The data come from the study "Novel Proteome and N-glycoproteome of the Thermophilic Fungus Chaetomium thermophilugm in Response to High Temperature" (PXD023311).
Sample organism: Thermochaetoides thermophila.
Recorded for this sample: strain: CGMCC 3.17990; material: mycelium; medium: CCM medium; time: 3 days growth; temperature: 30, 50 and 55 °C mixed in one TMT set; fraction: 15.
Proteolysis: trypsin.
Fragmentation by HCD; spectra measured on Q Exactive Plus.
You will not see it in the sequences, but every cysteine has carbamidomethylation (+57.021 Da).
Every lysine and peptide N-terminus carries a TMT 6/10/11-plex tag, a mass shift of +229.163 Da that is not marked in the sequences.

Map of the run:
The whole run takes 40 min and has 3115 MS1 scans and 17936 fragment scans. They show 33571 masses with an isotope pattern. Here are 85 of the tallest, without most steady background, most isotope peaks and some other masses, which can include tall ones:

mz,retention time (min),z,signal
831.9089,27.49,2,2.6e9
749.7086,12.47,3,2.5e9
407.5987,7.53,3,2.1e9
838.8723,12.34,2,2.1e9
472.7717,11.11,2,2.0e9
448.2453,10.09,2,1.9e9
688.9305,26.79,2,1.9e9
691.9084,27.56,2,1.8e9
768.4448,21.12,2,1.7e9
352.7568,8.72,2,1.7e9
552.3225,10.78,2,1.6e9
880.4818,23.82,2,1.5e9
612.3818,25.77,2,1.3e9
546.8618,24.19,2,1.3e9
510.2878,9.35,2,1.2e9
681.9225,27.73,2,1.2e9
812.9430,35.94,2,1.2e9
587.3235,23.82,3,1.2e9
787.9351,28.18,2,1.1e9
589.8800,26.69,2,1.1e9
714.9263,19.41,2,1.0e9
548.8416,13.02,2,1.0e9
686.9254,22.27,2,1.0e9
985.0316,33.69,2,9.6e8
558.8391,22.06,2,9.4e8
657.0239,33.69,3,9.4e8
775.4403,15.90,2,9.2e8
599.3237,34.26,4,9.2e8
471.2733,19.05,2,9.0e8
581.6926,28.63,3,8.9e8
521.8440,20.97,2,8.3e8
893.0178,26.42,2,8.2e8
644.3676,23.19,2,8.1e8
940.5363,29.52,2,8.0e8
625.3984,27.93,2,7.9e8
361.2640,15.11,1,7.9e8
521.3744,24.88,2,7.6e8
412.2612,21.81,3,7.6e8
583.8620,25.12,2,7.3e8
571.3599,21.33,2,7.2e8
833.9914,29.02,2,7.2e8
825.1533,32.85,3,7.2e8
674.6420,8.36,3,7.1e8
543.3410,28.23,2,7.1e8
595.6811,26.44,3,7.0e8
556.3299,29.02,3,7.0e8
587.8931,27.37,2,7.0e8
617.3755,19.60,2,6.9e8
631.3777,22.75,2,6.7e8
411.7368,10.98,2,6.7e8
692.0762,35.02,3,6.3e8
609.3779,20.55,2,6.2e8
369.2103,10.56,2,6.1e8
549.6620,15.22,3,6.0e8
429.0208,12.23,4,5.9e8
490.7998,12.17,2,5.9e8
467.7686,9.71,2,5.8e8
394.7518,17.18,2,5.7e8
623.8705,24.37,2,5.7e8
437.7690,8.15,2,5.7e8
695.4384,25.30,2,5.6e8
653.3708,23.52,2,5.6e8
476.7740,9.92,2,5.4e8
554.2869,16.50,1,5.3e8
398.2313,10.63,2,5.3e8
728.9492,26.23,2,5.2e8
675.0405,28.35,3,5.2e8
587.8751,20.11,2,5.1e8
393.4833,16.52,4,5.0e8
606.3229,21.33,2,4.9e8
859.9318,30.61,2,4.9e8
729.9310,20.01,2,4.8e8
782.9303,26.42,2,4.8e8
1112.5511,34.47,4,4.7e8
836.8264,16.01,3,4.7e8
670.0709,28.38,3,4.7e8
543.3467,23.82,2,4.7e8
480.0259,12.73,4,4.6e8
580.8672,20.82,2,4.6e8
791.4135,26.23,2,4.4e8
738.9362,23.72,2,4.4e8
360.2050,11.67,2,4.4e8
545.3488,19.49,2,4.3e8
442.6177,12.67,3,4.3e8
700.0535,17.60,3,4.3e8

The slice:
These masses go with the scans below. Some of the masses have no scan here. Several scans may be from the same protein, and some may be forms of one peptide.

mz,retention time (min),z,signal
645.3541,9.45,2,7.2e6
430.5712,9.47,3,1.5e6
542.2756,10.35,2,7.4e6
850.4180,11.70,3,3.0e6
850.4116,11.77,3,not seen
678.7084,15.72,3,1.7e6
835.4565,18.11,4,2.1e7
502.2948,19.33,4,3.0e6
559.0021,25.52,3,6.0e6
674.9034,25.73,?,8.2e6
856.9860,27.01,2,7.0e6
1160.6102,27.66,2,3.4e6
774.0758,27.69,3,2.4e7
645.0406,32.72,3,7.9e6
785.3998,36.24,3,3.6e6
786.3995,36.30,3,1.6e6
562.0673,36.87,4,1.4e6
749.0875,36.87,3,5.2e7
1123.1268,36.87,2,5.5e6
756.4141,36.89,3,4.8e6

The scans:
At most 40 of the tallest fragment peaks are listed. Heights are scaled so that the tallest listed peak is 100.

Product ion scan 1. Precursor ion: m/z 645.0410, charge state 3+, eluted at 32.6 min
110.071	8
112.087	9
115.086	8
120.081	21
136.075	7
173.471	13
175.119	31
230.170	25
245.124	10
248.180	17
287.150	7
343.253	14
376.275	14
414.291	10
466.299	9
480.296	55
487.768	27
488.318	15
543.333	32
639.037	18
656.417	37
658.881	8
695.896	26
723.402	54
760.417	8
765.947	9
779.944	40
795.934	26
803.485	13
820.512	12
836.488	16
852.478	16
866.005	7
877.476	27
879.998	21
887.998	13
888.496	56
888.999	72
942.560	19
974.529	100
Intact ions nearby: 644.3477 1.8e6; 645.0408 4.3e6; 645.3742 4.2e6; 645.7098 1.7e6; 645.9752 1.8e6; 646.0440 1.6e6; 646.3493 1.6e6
Putative peptide: LAELFRPPYELISR - secure, 99%
Protein: UBX domain-containing protein (CTHT_0055830, G0SC40, Chaetomium thermophilum)
Peak identities: 175.119 (y1) | 488.318 (y4) | 877.476 (y7) | 974.529 (y8) | 487.768 (y8++) | 695.896 (y11++) | 760.417 (y12++) | 795.934 (y13++) | 343.253 (b1) | 414.291 (b2) | 543.333 (b3) | 656.417 (b4) | 803.485 (b5) | 480.296 (b6++) | 658.881 (b9++) | 723.402 (b10++) | 779.944 (b11++) | 836.488 (b12++) | 879.998 (b13++) | 245.124 (y2-NH3) | 942.560 (b6-NH3) | 639.037 (parent-H2O+++) | 112.087 (immonium R-NH3) | 120.081 (immonium F) | 136.075 (immonium Y) | 230.170 (cleaved tag)

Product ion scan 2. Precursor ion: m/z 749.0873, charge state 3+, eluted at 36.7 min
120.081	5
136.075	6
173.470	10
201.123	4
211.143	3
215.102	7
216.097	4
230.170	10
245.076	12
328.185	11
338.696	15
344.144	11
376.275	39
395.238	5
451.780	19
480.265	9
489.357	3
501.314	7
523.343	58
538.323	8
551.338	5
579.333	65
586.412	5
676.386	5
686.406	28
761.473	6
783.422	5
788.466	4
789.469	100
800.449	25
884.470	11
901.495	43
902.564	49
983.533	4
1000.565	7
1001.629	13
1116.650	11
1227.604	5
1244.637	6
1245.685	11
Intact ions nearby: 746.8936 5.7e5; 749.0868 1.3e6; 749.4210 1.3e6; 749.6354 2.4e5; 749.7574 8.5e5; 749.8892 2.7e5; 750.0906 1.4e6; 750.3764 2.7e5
Putative peptide: SYVPIIVDEVTNYFK - secure, 99%
Protein: Uncharacterized protein (CTHT_0058120, G0SCR1, Chaetomium thermophilum)
Peak identities: 376.275 (y1) | 523.343 (y2) | 686.406 (y3) | 800.449 (y4) | 901.495 (y5) | 1000.565 (y6) | 1244.637 (y8) | 480.265 (b2) | 579.333 (b3) | 676.386 (b4) | 789.469 (b5) | 1001.629 (b7) | 1116.650 (b8) | 1245.685 (b9) | 783.422 (y4-NH3) | 884.470 (y5-NH3) | 983.533 (y6-NH3) | 1227.604 (y8-NH3) | 551.338 (a3) | 761.473 (a5) | 201.123 (internal-VT) | 211.143 (internal-PI) | 215.102 (internal-VD) | 216.097 (internal-TN) | 245.076 (internal-DE) | 328.185 (internal-IVD) | 344.144 (internal-VDE) | 538.323 (internal-PIIVD) | 120.081 (immonium F) | 136.075 (immonium Y) | 230.170 (cleaved tag)

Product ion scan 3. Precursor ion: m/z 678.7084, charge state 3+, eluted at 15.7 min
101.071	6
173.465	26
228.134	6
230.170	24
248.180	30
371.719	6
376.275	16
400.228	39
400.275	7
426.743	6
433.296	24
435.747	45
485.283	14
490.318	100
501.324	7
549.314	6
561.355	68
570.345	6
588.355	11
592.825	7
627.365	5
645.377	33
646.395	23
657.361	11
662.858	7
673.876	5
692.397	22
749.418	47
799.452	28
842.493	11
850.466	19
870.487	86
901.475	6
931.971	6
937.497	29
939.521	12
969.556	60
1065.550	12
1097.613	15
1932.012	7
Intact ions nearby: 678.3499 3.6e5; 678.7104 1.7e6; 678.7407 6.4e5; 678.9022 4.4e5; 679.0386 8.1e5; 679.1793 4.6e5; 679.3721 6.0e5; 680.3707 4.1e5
Putative peptide: VATSGPGAVQSTGMAGGK - secure, 99%
Protein: AAA+ ATPase domain-containing protein (CTHT_0032720, G0S595, Chaetomium thermophilum)
Peak identities: 376.275 (y1) | 433.296 (y2) | 490.318 (y3) | 561.355 (y4) | 692.397 (y5) | 749.418 (y6) | 850.466 (y7) | 937.497 (y8) | 1065.550 (y9) | 400.275 (b2) | 501.324 (b3) | 588.355 (b4) | 645.377 (b5) | 799.452 (b7) | 870.487 (b8) | 969.556 (b9) | 1097.613 (b10) | 570.345 (b4-H2O) | 627.365 (b5-H2O) | 842.493 (a8) | 228.134 (internal-VQ) | 101.071 (immonium Q) | 230.170 (cleaved tag)

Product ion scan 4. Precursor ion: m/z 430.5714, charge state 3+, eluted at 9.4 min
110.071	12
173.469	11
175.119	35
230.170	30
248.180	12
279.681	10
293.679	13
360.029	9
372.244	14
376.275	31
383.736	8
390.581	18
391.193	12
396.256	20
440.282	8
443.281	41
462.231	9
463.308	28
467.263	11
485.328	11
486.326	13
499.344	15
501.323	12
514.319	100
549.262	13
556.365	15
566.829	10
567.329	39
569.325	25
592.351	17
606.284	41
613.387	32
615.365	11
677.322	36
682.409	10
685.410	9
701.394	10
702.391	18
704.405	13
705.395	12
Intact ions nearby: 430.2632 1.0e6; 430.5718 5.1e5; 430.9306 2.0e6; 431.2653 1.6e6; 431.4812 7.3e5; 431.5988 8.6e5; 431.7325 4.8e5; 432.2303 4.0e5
Putative peptide: AAAAVAGSASER - secure, 99%
Protein: Uncharacterized protein (CTHT_0002670, G0RZE4, Chaetomium thermophilum)
Peak identities: 175.119 (y1) | 391.193 (y3) | 462.231 (y4) | 549.262 (y5) | 606.284 (y6) | 677.322 (y7) | 372.244 (b2) | 443.281 (b3) | 514.319 (b4) | 613.387 (b5) | 486.326 (a4) | 230.170 (cleaved tag)

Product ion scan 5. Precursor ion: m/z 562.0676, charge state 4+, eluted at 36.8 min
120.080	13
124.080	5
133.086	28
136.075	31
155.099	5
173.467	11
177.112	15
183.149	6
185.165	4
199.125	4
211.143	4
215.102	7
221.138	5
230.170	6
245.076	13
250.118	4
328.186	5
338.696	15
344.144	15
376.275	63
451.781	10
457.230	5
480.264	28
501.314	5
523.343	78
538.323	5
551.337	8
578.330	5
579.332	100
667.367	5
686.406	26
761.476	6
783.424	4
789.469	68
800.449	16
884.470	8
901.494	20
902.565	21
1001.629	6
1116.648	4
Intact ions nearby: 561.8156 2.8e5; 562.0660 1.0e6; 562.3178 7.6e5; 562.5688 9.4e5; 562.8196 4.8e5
Same neutral mass as scan 2, at another charge and at about the same time. The peaks in common include that scan's b5, b7, b8, y1, y2, y3, y4 and y5.
Putative peptide: SYVPIIVDEVTNYFK - secure, 99%
Protein: Uncharacterized protein (CTHT_0058120, G0SCR1, Chaetomium thermophilum)
Peak identities: 376.275 (y1) | 523.343 (y2) | 686.406 (y3) | 800.449 (y4) | 901.494 (y5) | 480.264 (b2) | 579.332 (b3) | 789.469 (b5) | 1001.629 (b7) | 1116.648 (b8) | 783.424 (y4-NH3) | 884.470 (y5-NH3) | 551.337 (a3) | 761.476 (a5) | 183.149 (internal-PI-CO) | 211.143 (internal-PI) | 215.102 (internal-VD) | 245.076 (internal-DE) | 328.186 (internal-IVD) | 344.144 (internal-VDE) | 457.230 (internal-IVDE) | 538.323 (internal-PIIVD) | 667.367 (internal-PIIVDE) | 120.080 (immonium F) | 136.075 (immonium Y) | 230.170 (cleaved tag)

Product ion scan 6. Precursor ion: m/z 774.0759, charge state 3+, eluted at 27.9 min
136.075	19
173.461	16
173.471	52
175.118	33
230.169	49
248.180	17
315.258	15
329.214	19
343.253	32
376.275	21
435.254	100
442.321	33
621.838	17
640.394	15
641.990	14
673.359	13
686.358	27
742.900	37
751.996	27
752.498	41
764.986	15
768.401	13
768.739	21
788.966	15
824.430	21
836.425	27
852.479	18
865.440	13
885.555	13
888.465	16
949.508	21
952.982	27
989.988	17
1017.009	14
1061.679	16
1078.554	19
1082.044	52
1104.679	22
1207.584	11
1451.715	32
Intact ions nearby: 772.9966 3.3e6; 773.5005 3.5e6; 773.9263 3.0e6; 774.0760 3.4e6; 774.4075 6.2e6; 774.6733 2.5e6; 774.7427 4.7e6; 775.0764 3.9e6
Putative peptide: LASRPDIMEELYQEQIR - secure, 99%
Protein: Uncharacterized protein (CTHT_0058120, G0SCR1, Chaetomium thermophilum)
Peak identities: 175.118 (y1) | 673.359 (y5) | 836.425 (y6) | 949.508 (y7) | 1078.554 (y8) | 1207.584 (y9) | 1451.715 (y11) | 343.253 (b1) | 329.214 (b4++) | 435.254 (b6++) | 621.838 (b9++) | 686.358 (b10++) | 742.900 (b11++) | 824.430 (b12++) | 888.465 (b13++) | 952.982 (b14++) | 1017.009 (b15++) | 640.394 (b4-NH3) | 852.479 (b6-NH3) | 315.258 (a1) | 768.401 (parent-NH3+++) | 136.075 (immonium Y) | 230.169 (cleaved tag) | 768.739 (parent-NH3+++ M+1)

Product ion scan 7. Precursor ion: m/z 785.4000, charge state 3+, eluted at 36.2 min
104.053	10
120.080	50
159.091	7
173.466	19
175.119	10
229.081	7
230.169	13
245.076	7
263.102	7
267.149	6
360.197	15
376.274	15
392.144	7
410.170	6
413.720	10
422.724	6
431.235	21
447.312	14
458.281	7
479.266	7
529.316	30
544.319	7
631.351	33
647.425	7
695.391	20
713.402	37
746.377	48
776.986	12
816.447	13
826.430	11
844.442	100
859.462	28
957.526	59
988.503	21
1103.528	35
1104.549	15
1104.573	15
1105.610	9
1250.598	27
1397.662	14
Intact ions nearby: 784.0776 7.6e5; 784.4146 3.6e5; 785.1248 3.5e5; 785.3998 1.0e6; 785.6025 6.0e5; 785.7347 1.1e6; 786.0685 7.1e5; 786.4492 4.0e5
Putative peptide: EVAPSMIFFDEIDSIAGQR - secure, 99%
Protein: AAA+ ATPase domain-containing protein (CTHT_0032720, G0S595, Chaetomium thermophilum)
Peak identities: 175.119 (y1) | 360.197 (y3) | 431.235 (y4) | 544.319 (y5) | 631.351 (y6) | 746.377 (y7) | 859.462 (y8) | 988.503 (y9) | 1103.528 (y10) | 1250.598 (y11) | 1397.662 (y12) | 458.281 (b2) | 529.316 (b3) | 713.402 (b5) | 844.442 (b6) | 957.526 (b7) | 695.391 (b5-H2O) | 826.430 (b6-H2O) | 816.447 (a6) | 245.076 (internal-DE) | 263.102 (internal-FD) | 392.144 (internal-FDE) | 410.170 (internal-FFD) | 104.053 (immonium M) | 120.080 (immonium F) | 230.169 (cleaved tag)

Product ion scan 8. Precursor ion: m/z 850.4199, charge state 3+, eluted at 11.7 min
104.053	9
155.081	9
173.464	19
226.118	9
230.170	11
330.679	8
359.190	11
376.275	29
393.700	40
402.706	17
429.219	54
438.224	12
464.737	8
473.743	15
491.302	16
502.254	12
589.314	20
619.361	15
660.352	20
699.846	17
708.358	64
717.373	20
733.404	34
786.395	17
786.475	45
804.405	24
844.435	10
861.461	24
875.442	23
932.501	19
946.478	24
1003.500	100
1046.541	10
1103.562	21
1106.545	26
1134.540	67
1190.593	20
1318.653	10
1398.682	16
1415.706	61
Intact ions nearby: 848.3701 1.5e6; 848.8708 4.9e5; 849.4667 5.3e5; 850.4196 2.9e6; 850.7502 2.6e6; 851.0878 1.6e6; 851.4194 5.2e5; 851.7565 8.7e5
Putative peptide: GGSSAAGSAAGMPGASGNAQNQDK - secure, 99%
Protein: Sm domain-containing protein (CTHT_0011670, G0S0Y4, Chaetomium thermophilum)
Peak identities: 376.275 (y1) | 491.302 (y2) | 619.361 (y3) | 733.404 (y4) | 861.461 (y5) | 932.501 (y6) | 1046.541 (y7) | 1103.562 (y8) | 1190.593 (y9) | 1318.653 (y11) | 1415.706 (y12) | 708.358 (y12++) | 589.314 (b5) | 660.352 (b6) | 717.373 (b7) | 804.405 (b8) | 875.442 (b9) | 946.478 (b10) | 1003.500 (b11) | 1134.540 (b12) | 844.435 (y5-NH3) | 1398.682 (y12-NH3) | 699.846 (y12-NH3++) | 786.395 (b8-H2O) | 1106.545 (a12) | 155.081 (internal-PG) | 226.118 (internal-PGA) | 104.053 (immonium M) | 230.170 (cleaved tag)

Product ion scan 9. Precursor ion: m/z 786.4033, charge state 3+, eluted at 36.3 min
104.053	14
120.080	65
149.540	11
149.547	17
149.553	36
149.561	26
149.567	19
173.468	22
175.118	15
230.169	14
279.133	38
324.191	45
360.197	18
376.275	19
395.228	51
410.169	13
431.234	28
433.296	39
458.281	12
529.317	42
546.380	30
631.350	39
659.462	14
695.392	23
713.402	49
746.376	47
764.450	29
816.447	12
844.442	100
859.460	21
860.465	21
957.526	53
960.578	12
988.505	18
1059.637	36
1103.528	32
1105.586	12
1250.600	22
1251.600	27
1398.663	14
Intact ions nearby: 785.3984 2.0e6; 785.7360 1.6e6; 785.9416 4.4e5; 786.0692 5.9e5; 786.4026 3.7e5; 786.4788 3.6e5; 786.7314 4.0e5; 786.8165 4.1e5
Putative peptide: EVAPSMIFFDEIDSIAGQR selected as M+3 - secure, 99%
Protein: AAA+ ATPase domain-containing protein (CTHT_0032720, G0S595, Chaetomium thermophilum)
Peak identities: 175.118 (y1) | 360.197 (y3) | 431.234 (y4) | 631.350 (y6) | 746.376 (y7) | 859.460 (y8) | 988.505 (y9) | 1103.528 (y10) | 1250.600 (y11) | 458.281 (b2) | 529.317 (b3) | 713.402 (b5) | 844.442 (b6) | 957.526 (b7) | 695.392 (b5-H2O) | 816.447 (a6) | 410.169 (internal-FFD) | 104.053 (immonium M) | 120.080 (immonium F) | 230.169 (cleaved tag) | 860.465 (y8 M+1) | 1251.600 (y11 M+1)

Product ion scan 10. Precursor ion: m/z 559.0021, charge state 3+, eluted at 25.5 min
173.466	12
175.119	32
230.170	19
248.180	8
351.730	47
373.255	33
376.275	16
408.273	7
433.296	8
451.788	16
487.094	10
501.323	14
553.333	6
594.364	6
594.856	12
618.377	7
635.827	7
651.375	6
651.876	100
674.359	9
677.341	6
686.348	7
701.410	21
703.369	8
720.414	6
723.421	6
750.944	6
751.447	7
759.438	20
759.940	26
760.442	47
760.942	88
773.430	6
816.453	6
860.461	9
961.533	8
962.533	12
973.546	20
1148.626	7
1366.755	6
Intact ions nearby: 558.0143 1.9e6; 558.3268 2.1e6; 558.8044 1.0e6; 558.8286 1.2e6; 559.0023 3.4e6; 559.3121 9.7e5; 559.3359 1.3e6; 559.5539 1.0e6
Putative peptide: KDLSVWDVVR - secure, 99%
Protein: beta-glucosidase (CTHT_0065450, G0SG87, Chaetomium thermophilum)
Peak identities: 175.119 (y1) | 373.255 (y3) | 674.359 (y5) | 773.430 (y6) | 860.461 (y7) | 973.546 (y8) | 351.730 (b2++) | 408.273 (b3++) | 451.788 (b4++) | 501.323 (b5++) | 594.364 (b6++) | 651.876 (b7++) | 701.410 (b8++) | 750.944 (b9++) | 230.170 (cleaved tag) | 751.447 (b9++ M+1)

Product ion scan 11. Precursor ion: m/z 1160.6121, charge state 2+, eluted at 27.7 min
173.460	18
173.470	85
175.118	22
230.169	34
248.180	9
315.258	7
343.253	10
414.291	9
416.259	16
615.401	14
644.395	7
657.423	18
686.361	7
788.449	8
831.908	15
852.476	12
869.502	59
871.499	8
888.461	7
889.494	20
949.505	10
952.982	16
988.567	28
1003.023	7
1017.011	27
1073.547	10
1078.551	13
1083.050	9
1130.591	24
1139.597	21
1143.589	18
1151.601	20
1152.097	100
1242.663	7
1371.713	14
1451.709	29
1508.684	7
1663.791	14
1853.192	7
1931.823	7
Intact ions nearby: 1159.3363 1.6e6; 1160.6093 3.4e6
The same neutral mass as scan 6, at another charge and at about the same time. Shared peaks include scan 6's b10++, b13++, b14++, b15++, y1, y7, y8 and y11.
Putative peptide: LASRPDIMEELYQEQIR - secure, 99%
Protein: Uncharacterized protein (CTHT_0058120, G0SCR1, Chaetomium thermophilum)
Peak identities: 175.118 (y1) | 416.259 (y3) | 949.505 (y7) | 1078.551 (y8) | 1451.709 (y11) | 1663.791 (y13) | 343.253 (b1) | 414.291 (b2) | 657.423 (b4) | 869.502 (b6) | 1242.663 (b9) | 1371.713 (b10) | 686.361 (b10++) | 888.461 (b13++) | 952.982 (b14++) | 1017.011 (b15++) | 1073.547 (b16++) | 852.476 (b6-NH3) | 315.258 (a1) | 1151.601 (parent-H2O++) | 1152.097 (parent-NH3++) | 230.169 (cleaved tag)

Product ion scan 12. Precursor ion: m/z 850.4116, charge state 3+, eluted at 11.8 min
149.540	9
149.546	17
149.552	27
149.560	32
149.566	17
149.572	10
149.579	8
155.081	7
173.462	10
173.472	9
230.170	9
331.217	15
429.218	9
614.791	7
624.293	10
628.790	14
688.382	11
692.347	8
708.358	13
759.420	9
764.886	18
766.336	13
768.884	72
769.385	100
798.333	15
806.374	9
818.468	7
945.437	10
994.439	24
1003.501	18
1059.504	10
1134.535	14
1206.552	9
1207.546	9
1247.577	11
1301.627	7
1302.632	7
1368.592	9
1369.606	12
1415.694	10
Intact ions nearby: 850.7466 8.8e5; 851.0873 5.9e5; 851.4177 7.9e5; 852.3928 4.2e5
Putative peptide: TGNSVAGAGDQNPGVGMGSGSSQQR selected as M+1 - favoured, 75%
Peak identities: 806.374 (y8) | 994.439 (y10) | 1247.577 (y13) | 624.293 (y13++) | 331.217 (b1) | 688.382 (b5) | 759.420 (b6) | 1301.627 (b12) | 230.170 (cleaved tag) | 1302.632 (b12 M+1)

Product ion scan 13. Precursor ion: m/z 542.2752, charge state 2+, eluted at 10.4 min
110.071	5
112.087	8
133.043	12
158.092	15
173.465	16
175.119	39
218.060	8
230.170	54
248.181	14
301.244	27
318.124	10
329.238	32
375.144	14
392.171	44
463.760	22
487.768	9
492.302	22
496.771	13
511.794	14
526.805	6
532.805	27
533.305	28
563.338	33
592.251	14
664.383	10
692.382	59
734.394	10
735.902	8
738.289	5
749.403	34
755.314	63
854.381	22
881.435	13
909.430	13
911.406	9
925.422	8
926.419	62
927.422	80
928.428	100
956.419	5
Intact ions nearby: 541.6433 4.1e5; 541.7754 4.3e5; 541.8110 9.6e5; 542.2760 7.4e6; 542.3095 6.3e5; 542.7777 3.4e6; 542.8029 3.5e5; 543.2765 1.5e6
Putative peptide: VYAEGCR - secure, 99%
Protein: WSC domain-containing protein (CTHT_0069390, G0SHB2, Chaetomium thermophilum)
Peak identities: 175.119 (y1) | 392.171 (y3) | 592.251 (y5) | 755.314 (y6) | 329.238 (b1) | 492.302 (b2) | 563.338 (b3) | 692.382 (b4) | 749.403 (b5) | 909.430 (b6) | 158.092 (y1-NH3) | 318.124 (y2-NH3) | 375.144 (y3-NH3) | 738.289 (y6-NH3) | 301.244 (a1) | 664.383 (a4) | 881.435 (a6) | 218.060 (internal-GC) | 112.087 (immonium R-NH3) | 133.043 (immonium C(cam)) | 230.170 (cleaved tag)

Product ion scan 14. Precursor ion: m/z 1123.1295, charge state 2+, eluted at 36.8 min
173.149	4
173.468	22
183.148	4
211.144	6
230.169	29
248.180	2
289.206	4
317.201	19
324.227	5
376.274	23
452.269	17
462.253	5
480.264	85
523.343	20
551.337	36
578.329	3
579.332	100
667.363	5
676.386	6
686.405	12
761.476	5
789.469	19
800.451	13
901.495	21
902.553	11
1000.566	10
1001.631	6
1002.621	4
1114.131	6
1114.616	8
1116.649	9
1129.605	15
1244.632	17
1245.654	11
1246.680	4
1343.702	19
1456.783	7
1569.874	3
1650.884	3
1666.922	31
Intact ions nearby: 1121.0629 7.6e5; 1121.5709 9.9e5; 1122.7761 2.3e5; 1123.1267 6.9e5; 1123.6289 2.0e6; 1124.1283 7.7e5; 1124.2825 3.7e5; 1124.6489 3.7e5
The same neutral mass as scan 5, at another charge and at about the same time. Recurring here: scan 5's b3, b5, b8, y1, y2, y3, y4 and y5.
Putative peptide: SYVPIIVDEVTNYFK - secure, 99%
Protein: Uncharacterized protein (CTHT_0058120, G0SCR1, Chaetomium thermophilum)
Peak identities: 376.274 (y1) | 523.343 (y2) | 686.405 (y3) | 800.451 (y4) | 901.495 (y5) | 1000.566 (y6) | 1129.605 (y7) | 1244.632 (y8) | 1343.702 (y9) | 1456.783 (y10) | 1569.874 (y11) | 1666.922 (y12) | 317.201 (b1) | 480.264 (b2) | 579.332 (b3) | 676.386 (b4) | 789.469 (b5) | 902.553 (b6) | 1116.649 (b8) | 462.253 (b2-H2O) | 289.206 (a1) | 452.269 (a2) | 551.337 (a3) | 761.476 (a5) | 1114.131 (parent-H2O++) | 1114.616 (parent-NH3++) | 183.148 (internal-PI-CO) | 211.144 (internal-PI) | 324.227 (internal-PII) | 667.363 (internal-PIIVDE) | 230.169 (cleaved tag)

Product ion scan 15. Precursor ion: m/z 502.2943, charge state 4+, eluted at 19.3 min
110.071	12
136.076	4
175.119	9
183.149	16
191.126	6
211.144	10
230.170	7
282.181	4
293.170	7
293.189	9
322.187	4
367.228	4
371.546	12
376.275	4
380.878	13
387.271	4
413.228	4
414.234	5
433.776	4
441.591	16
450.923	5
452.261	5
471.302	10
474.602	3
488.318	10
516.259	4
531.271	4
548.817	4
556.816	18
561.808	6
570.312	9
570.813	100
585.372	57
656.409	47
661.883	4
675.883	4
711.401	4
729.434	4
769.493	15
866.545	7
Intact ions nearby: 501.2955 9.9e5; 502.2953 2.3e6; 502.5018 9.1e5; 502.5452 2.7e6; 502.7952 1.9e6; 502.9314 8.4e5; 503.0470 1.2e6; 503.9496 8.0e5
Putative peptide: WDKDHPLAPTIVR - secure, 99%
Protein: Uncharacterized protein (CTHT_0058120, G0SCR1, Chaetomium thermophilum)
Peak identities: 175.119 (y1) | 387.271 (y3) | 488.318 (y4) | 585.372 (y5) | 293.189 (y5++) | 656.409 (y6) | 769.493 (y7) | 866.545 (y8) | 433.776 (y8++) | 531.271 (b2) | 570.813 (b5++) | 380.878 (b5+++) | 413.228 (b6+++) | 675.883 (b7++) | 450.923 (b7+++) | 711.401 (b8++) | 474.602 (b8+++) | 561.808 (b5-H2O++) | 183.149 (internal-PL-CO) | 211.144 (internal-PL) | 282.181 (internal-PLA) | 110.071 (immonium H) | 230.170 (cleaved tag)

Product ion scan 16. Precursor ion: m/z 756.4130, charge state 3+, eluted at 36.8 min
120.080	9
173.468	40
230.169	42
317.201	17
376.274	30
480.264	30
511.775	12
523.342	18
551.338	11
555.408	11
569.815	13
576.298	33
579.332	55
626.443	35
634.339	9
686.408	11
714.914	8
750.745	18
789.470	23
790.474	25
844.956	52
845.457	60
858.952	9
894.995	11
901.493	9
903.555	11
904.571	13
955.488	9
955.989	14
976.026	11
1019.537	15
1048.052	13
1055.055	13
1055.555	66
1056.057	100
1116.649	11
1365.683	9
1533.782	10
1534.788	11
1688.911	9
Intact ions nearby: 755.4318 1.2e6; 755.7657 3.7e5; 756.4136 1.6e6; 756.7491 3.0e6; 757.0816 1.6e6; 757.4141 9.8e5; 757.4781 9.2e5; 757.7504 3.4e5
Against scan 14, the neutral mass is about 21.97 Da heavier. The peaks in common include that scan's b2, b3, b5, b8, y1, y2, y3 and y5. Moved by the same mass: scan 14's y9 to 1365.683, y12 to 1688.911.
Putative peptide: SYVPIIVDEVTNYFK plus a sodium ion in place of a proton (+21.982 Da), site not determined - probable, 90%
Protein: Uncharacterized protein (CTHT_0058120, G0SCR1, Chaetomium thermophilum)
Peak identities: 376.274 (y1) | 523.342 (y2) | 686.408 (y3) | 901.493 (y5) | 576.298 (y7++) | 1365.683 (y9) | 1688.911 (y12) | 844.956 (y12++) | 976.026 (y14++) | 317.201 (b1) | 480.264 (b2) | 579.332 (b3) | 789.470 (b5) | 1116.649 (b8) | 551.338 (a3) | 750.745 (parent-NH3+++) | 120.080 (immonium F) | 230.169 (cleaved tag) | 845.457 (y12++ M+1)

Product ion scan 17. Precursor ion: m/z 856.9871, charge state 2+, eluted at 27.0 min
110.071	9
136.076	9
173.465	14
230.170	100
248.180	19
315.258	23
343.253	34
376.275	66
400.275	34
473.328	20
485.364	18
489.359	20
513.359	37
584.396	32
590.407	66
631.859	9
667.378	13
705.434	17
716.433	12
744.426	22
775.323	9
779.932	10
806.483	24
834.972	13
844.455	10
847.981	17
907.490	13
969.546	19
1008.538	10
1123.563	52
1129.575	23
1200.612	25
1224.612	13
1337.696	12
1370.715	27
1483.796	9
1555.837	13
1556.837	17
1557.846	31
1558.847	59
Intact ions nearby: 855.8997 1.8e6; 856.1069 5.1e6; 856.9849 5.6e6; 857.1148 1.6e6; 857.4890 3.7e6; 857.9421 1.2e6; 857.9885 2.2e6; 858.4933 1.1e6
Putative peptide: LGLACYTDTLK - secure, 99%
Protein: beta-glucosidase (CTHT_0065450, G0SG87, Chaetomium thermophilum)
Peak identities: 376.275 (y1) | 489.359 (y2) | 590.407 (y3) | 705.434 (y4) | 806.483 (y5) | 969.546 (y6) | 1129.575 (y7) | 1200.612 (y8) | 1370.715 (y10) | 343.253 (b1) | 400.275 (b2) | 513.359 (b3) | 584.396 (b4) | 744.426 (b5) | 907.490 (b6) | 1008.538 (b7) | 1123.563 (b8) | 1224.612 (b9) | 1337.696 (b10) | 315.258 (a1) | 485.364 (a3) | 716.433 (a5) | 847.981 (parent-H2O++) | 136.076 (immonium Y) | 230.170 (cleaved tag)

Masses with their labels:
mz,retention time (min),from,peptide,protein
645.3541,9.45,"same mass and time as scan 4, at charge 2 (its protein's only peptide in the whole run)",AAAAVAGSASER,Uncharacterized protein (G0RZE4) (rests on one peptide)
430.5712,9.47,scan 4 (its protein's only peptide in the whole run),AAAAVAGSASER,Uncharacterized protein (G0RZE4) (rests on one peptide)
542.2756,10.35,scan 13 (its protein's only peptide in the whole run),VYAEGCR,WSC domain-containing protein (G0SHB2) (rests on one peptide)
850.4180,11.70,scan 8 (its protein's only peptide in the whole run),GGSSAAGSAAGMPGASGNAQNQDK,Sm domain-containing protein (G0S0Y4) (rests on one peptide)
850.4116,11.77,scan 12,TGNSVAGAGDQNPGVGMGSGSSQQR selected as M+1 (uncertain),-
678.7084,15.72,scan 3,VATSGPGAVQSTGMAGGK,AAA+ ATPase domain-containing protein (G0S595)
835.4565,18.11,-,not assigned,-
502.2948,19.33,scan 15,WDKDHPLAPTIVR,Uncharacterized protein (G0SCR1)
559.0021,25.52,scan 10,KDLSVWDVVR,beta-glucosidase (G0SG87)
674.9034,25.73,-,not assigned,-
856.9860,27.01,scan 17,LGLACYTDTLK,beta-glucosidase (G0SG87)
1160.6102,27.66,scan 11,LASRPDIMEELYQEQIR,Uncharacterized protein (G0SCR1)
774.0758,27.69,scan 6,LASRPDIMEELYQEQIR,Uncharacterized protein (G0SCR1)
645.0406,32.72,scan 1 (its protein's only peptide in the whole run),LAELFRPPYELISR,UBX domain-containing protein (G0SC40) (rests on one peptide)
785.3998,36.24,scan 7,EVAPSMIFFDEIDSIAGQR,AAA+ ATPase domain-containing protein (G0S595)
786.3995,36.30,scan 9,EVAPSMIFFDEIDSIAGQR selected as M+3,AAA+ ATPase domain-containing protein (G0S595)
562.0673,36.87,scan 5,SYVPIIVDEVTNYFK,Uncharacterized protein (G0SCR1)
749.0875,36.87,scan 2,SYVPIIVDEVTNYFK,Uncharacterized protein (G0SCR1)
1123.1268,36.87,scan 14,SYVPIIVDEVTNYFK,Uncharacterized protein (G0SCR1)
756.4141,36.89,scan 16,SYVPIIVDEVTNYFK with a sodium ion in place of a proton (+21.982 Da) (unlocalised),Uncharacterized protein (G0SCR1)

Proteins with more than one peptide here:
- Scans 2, 5, 6, 11, 14, 15 and 16: 3 peptides of Uncharacterized protein (CTHT_0058120, G0SCR1, Chaetomium thermophilum). These scans cover residues 227-241, 388-404 and 489-501 of its 594 residues.
- Scans 3, 7 and 9: 2 peptides of AAA+ ATPase domain-containing protein (CTHT_0032720, G0S595, Chaetomium thermophilum). These scans cover residues 194-211 and 594-612 of its 781 residues.
- Scans 10 and 17: 2 peptides of beta-glucosidase (CTHT_0065450, G0SG87, Chaetomium thermophilum). These scans cover residues 794-803 and 828-838 of its 847 residues.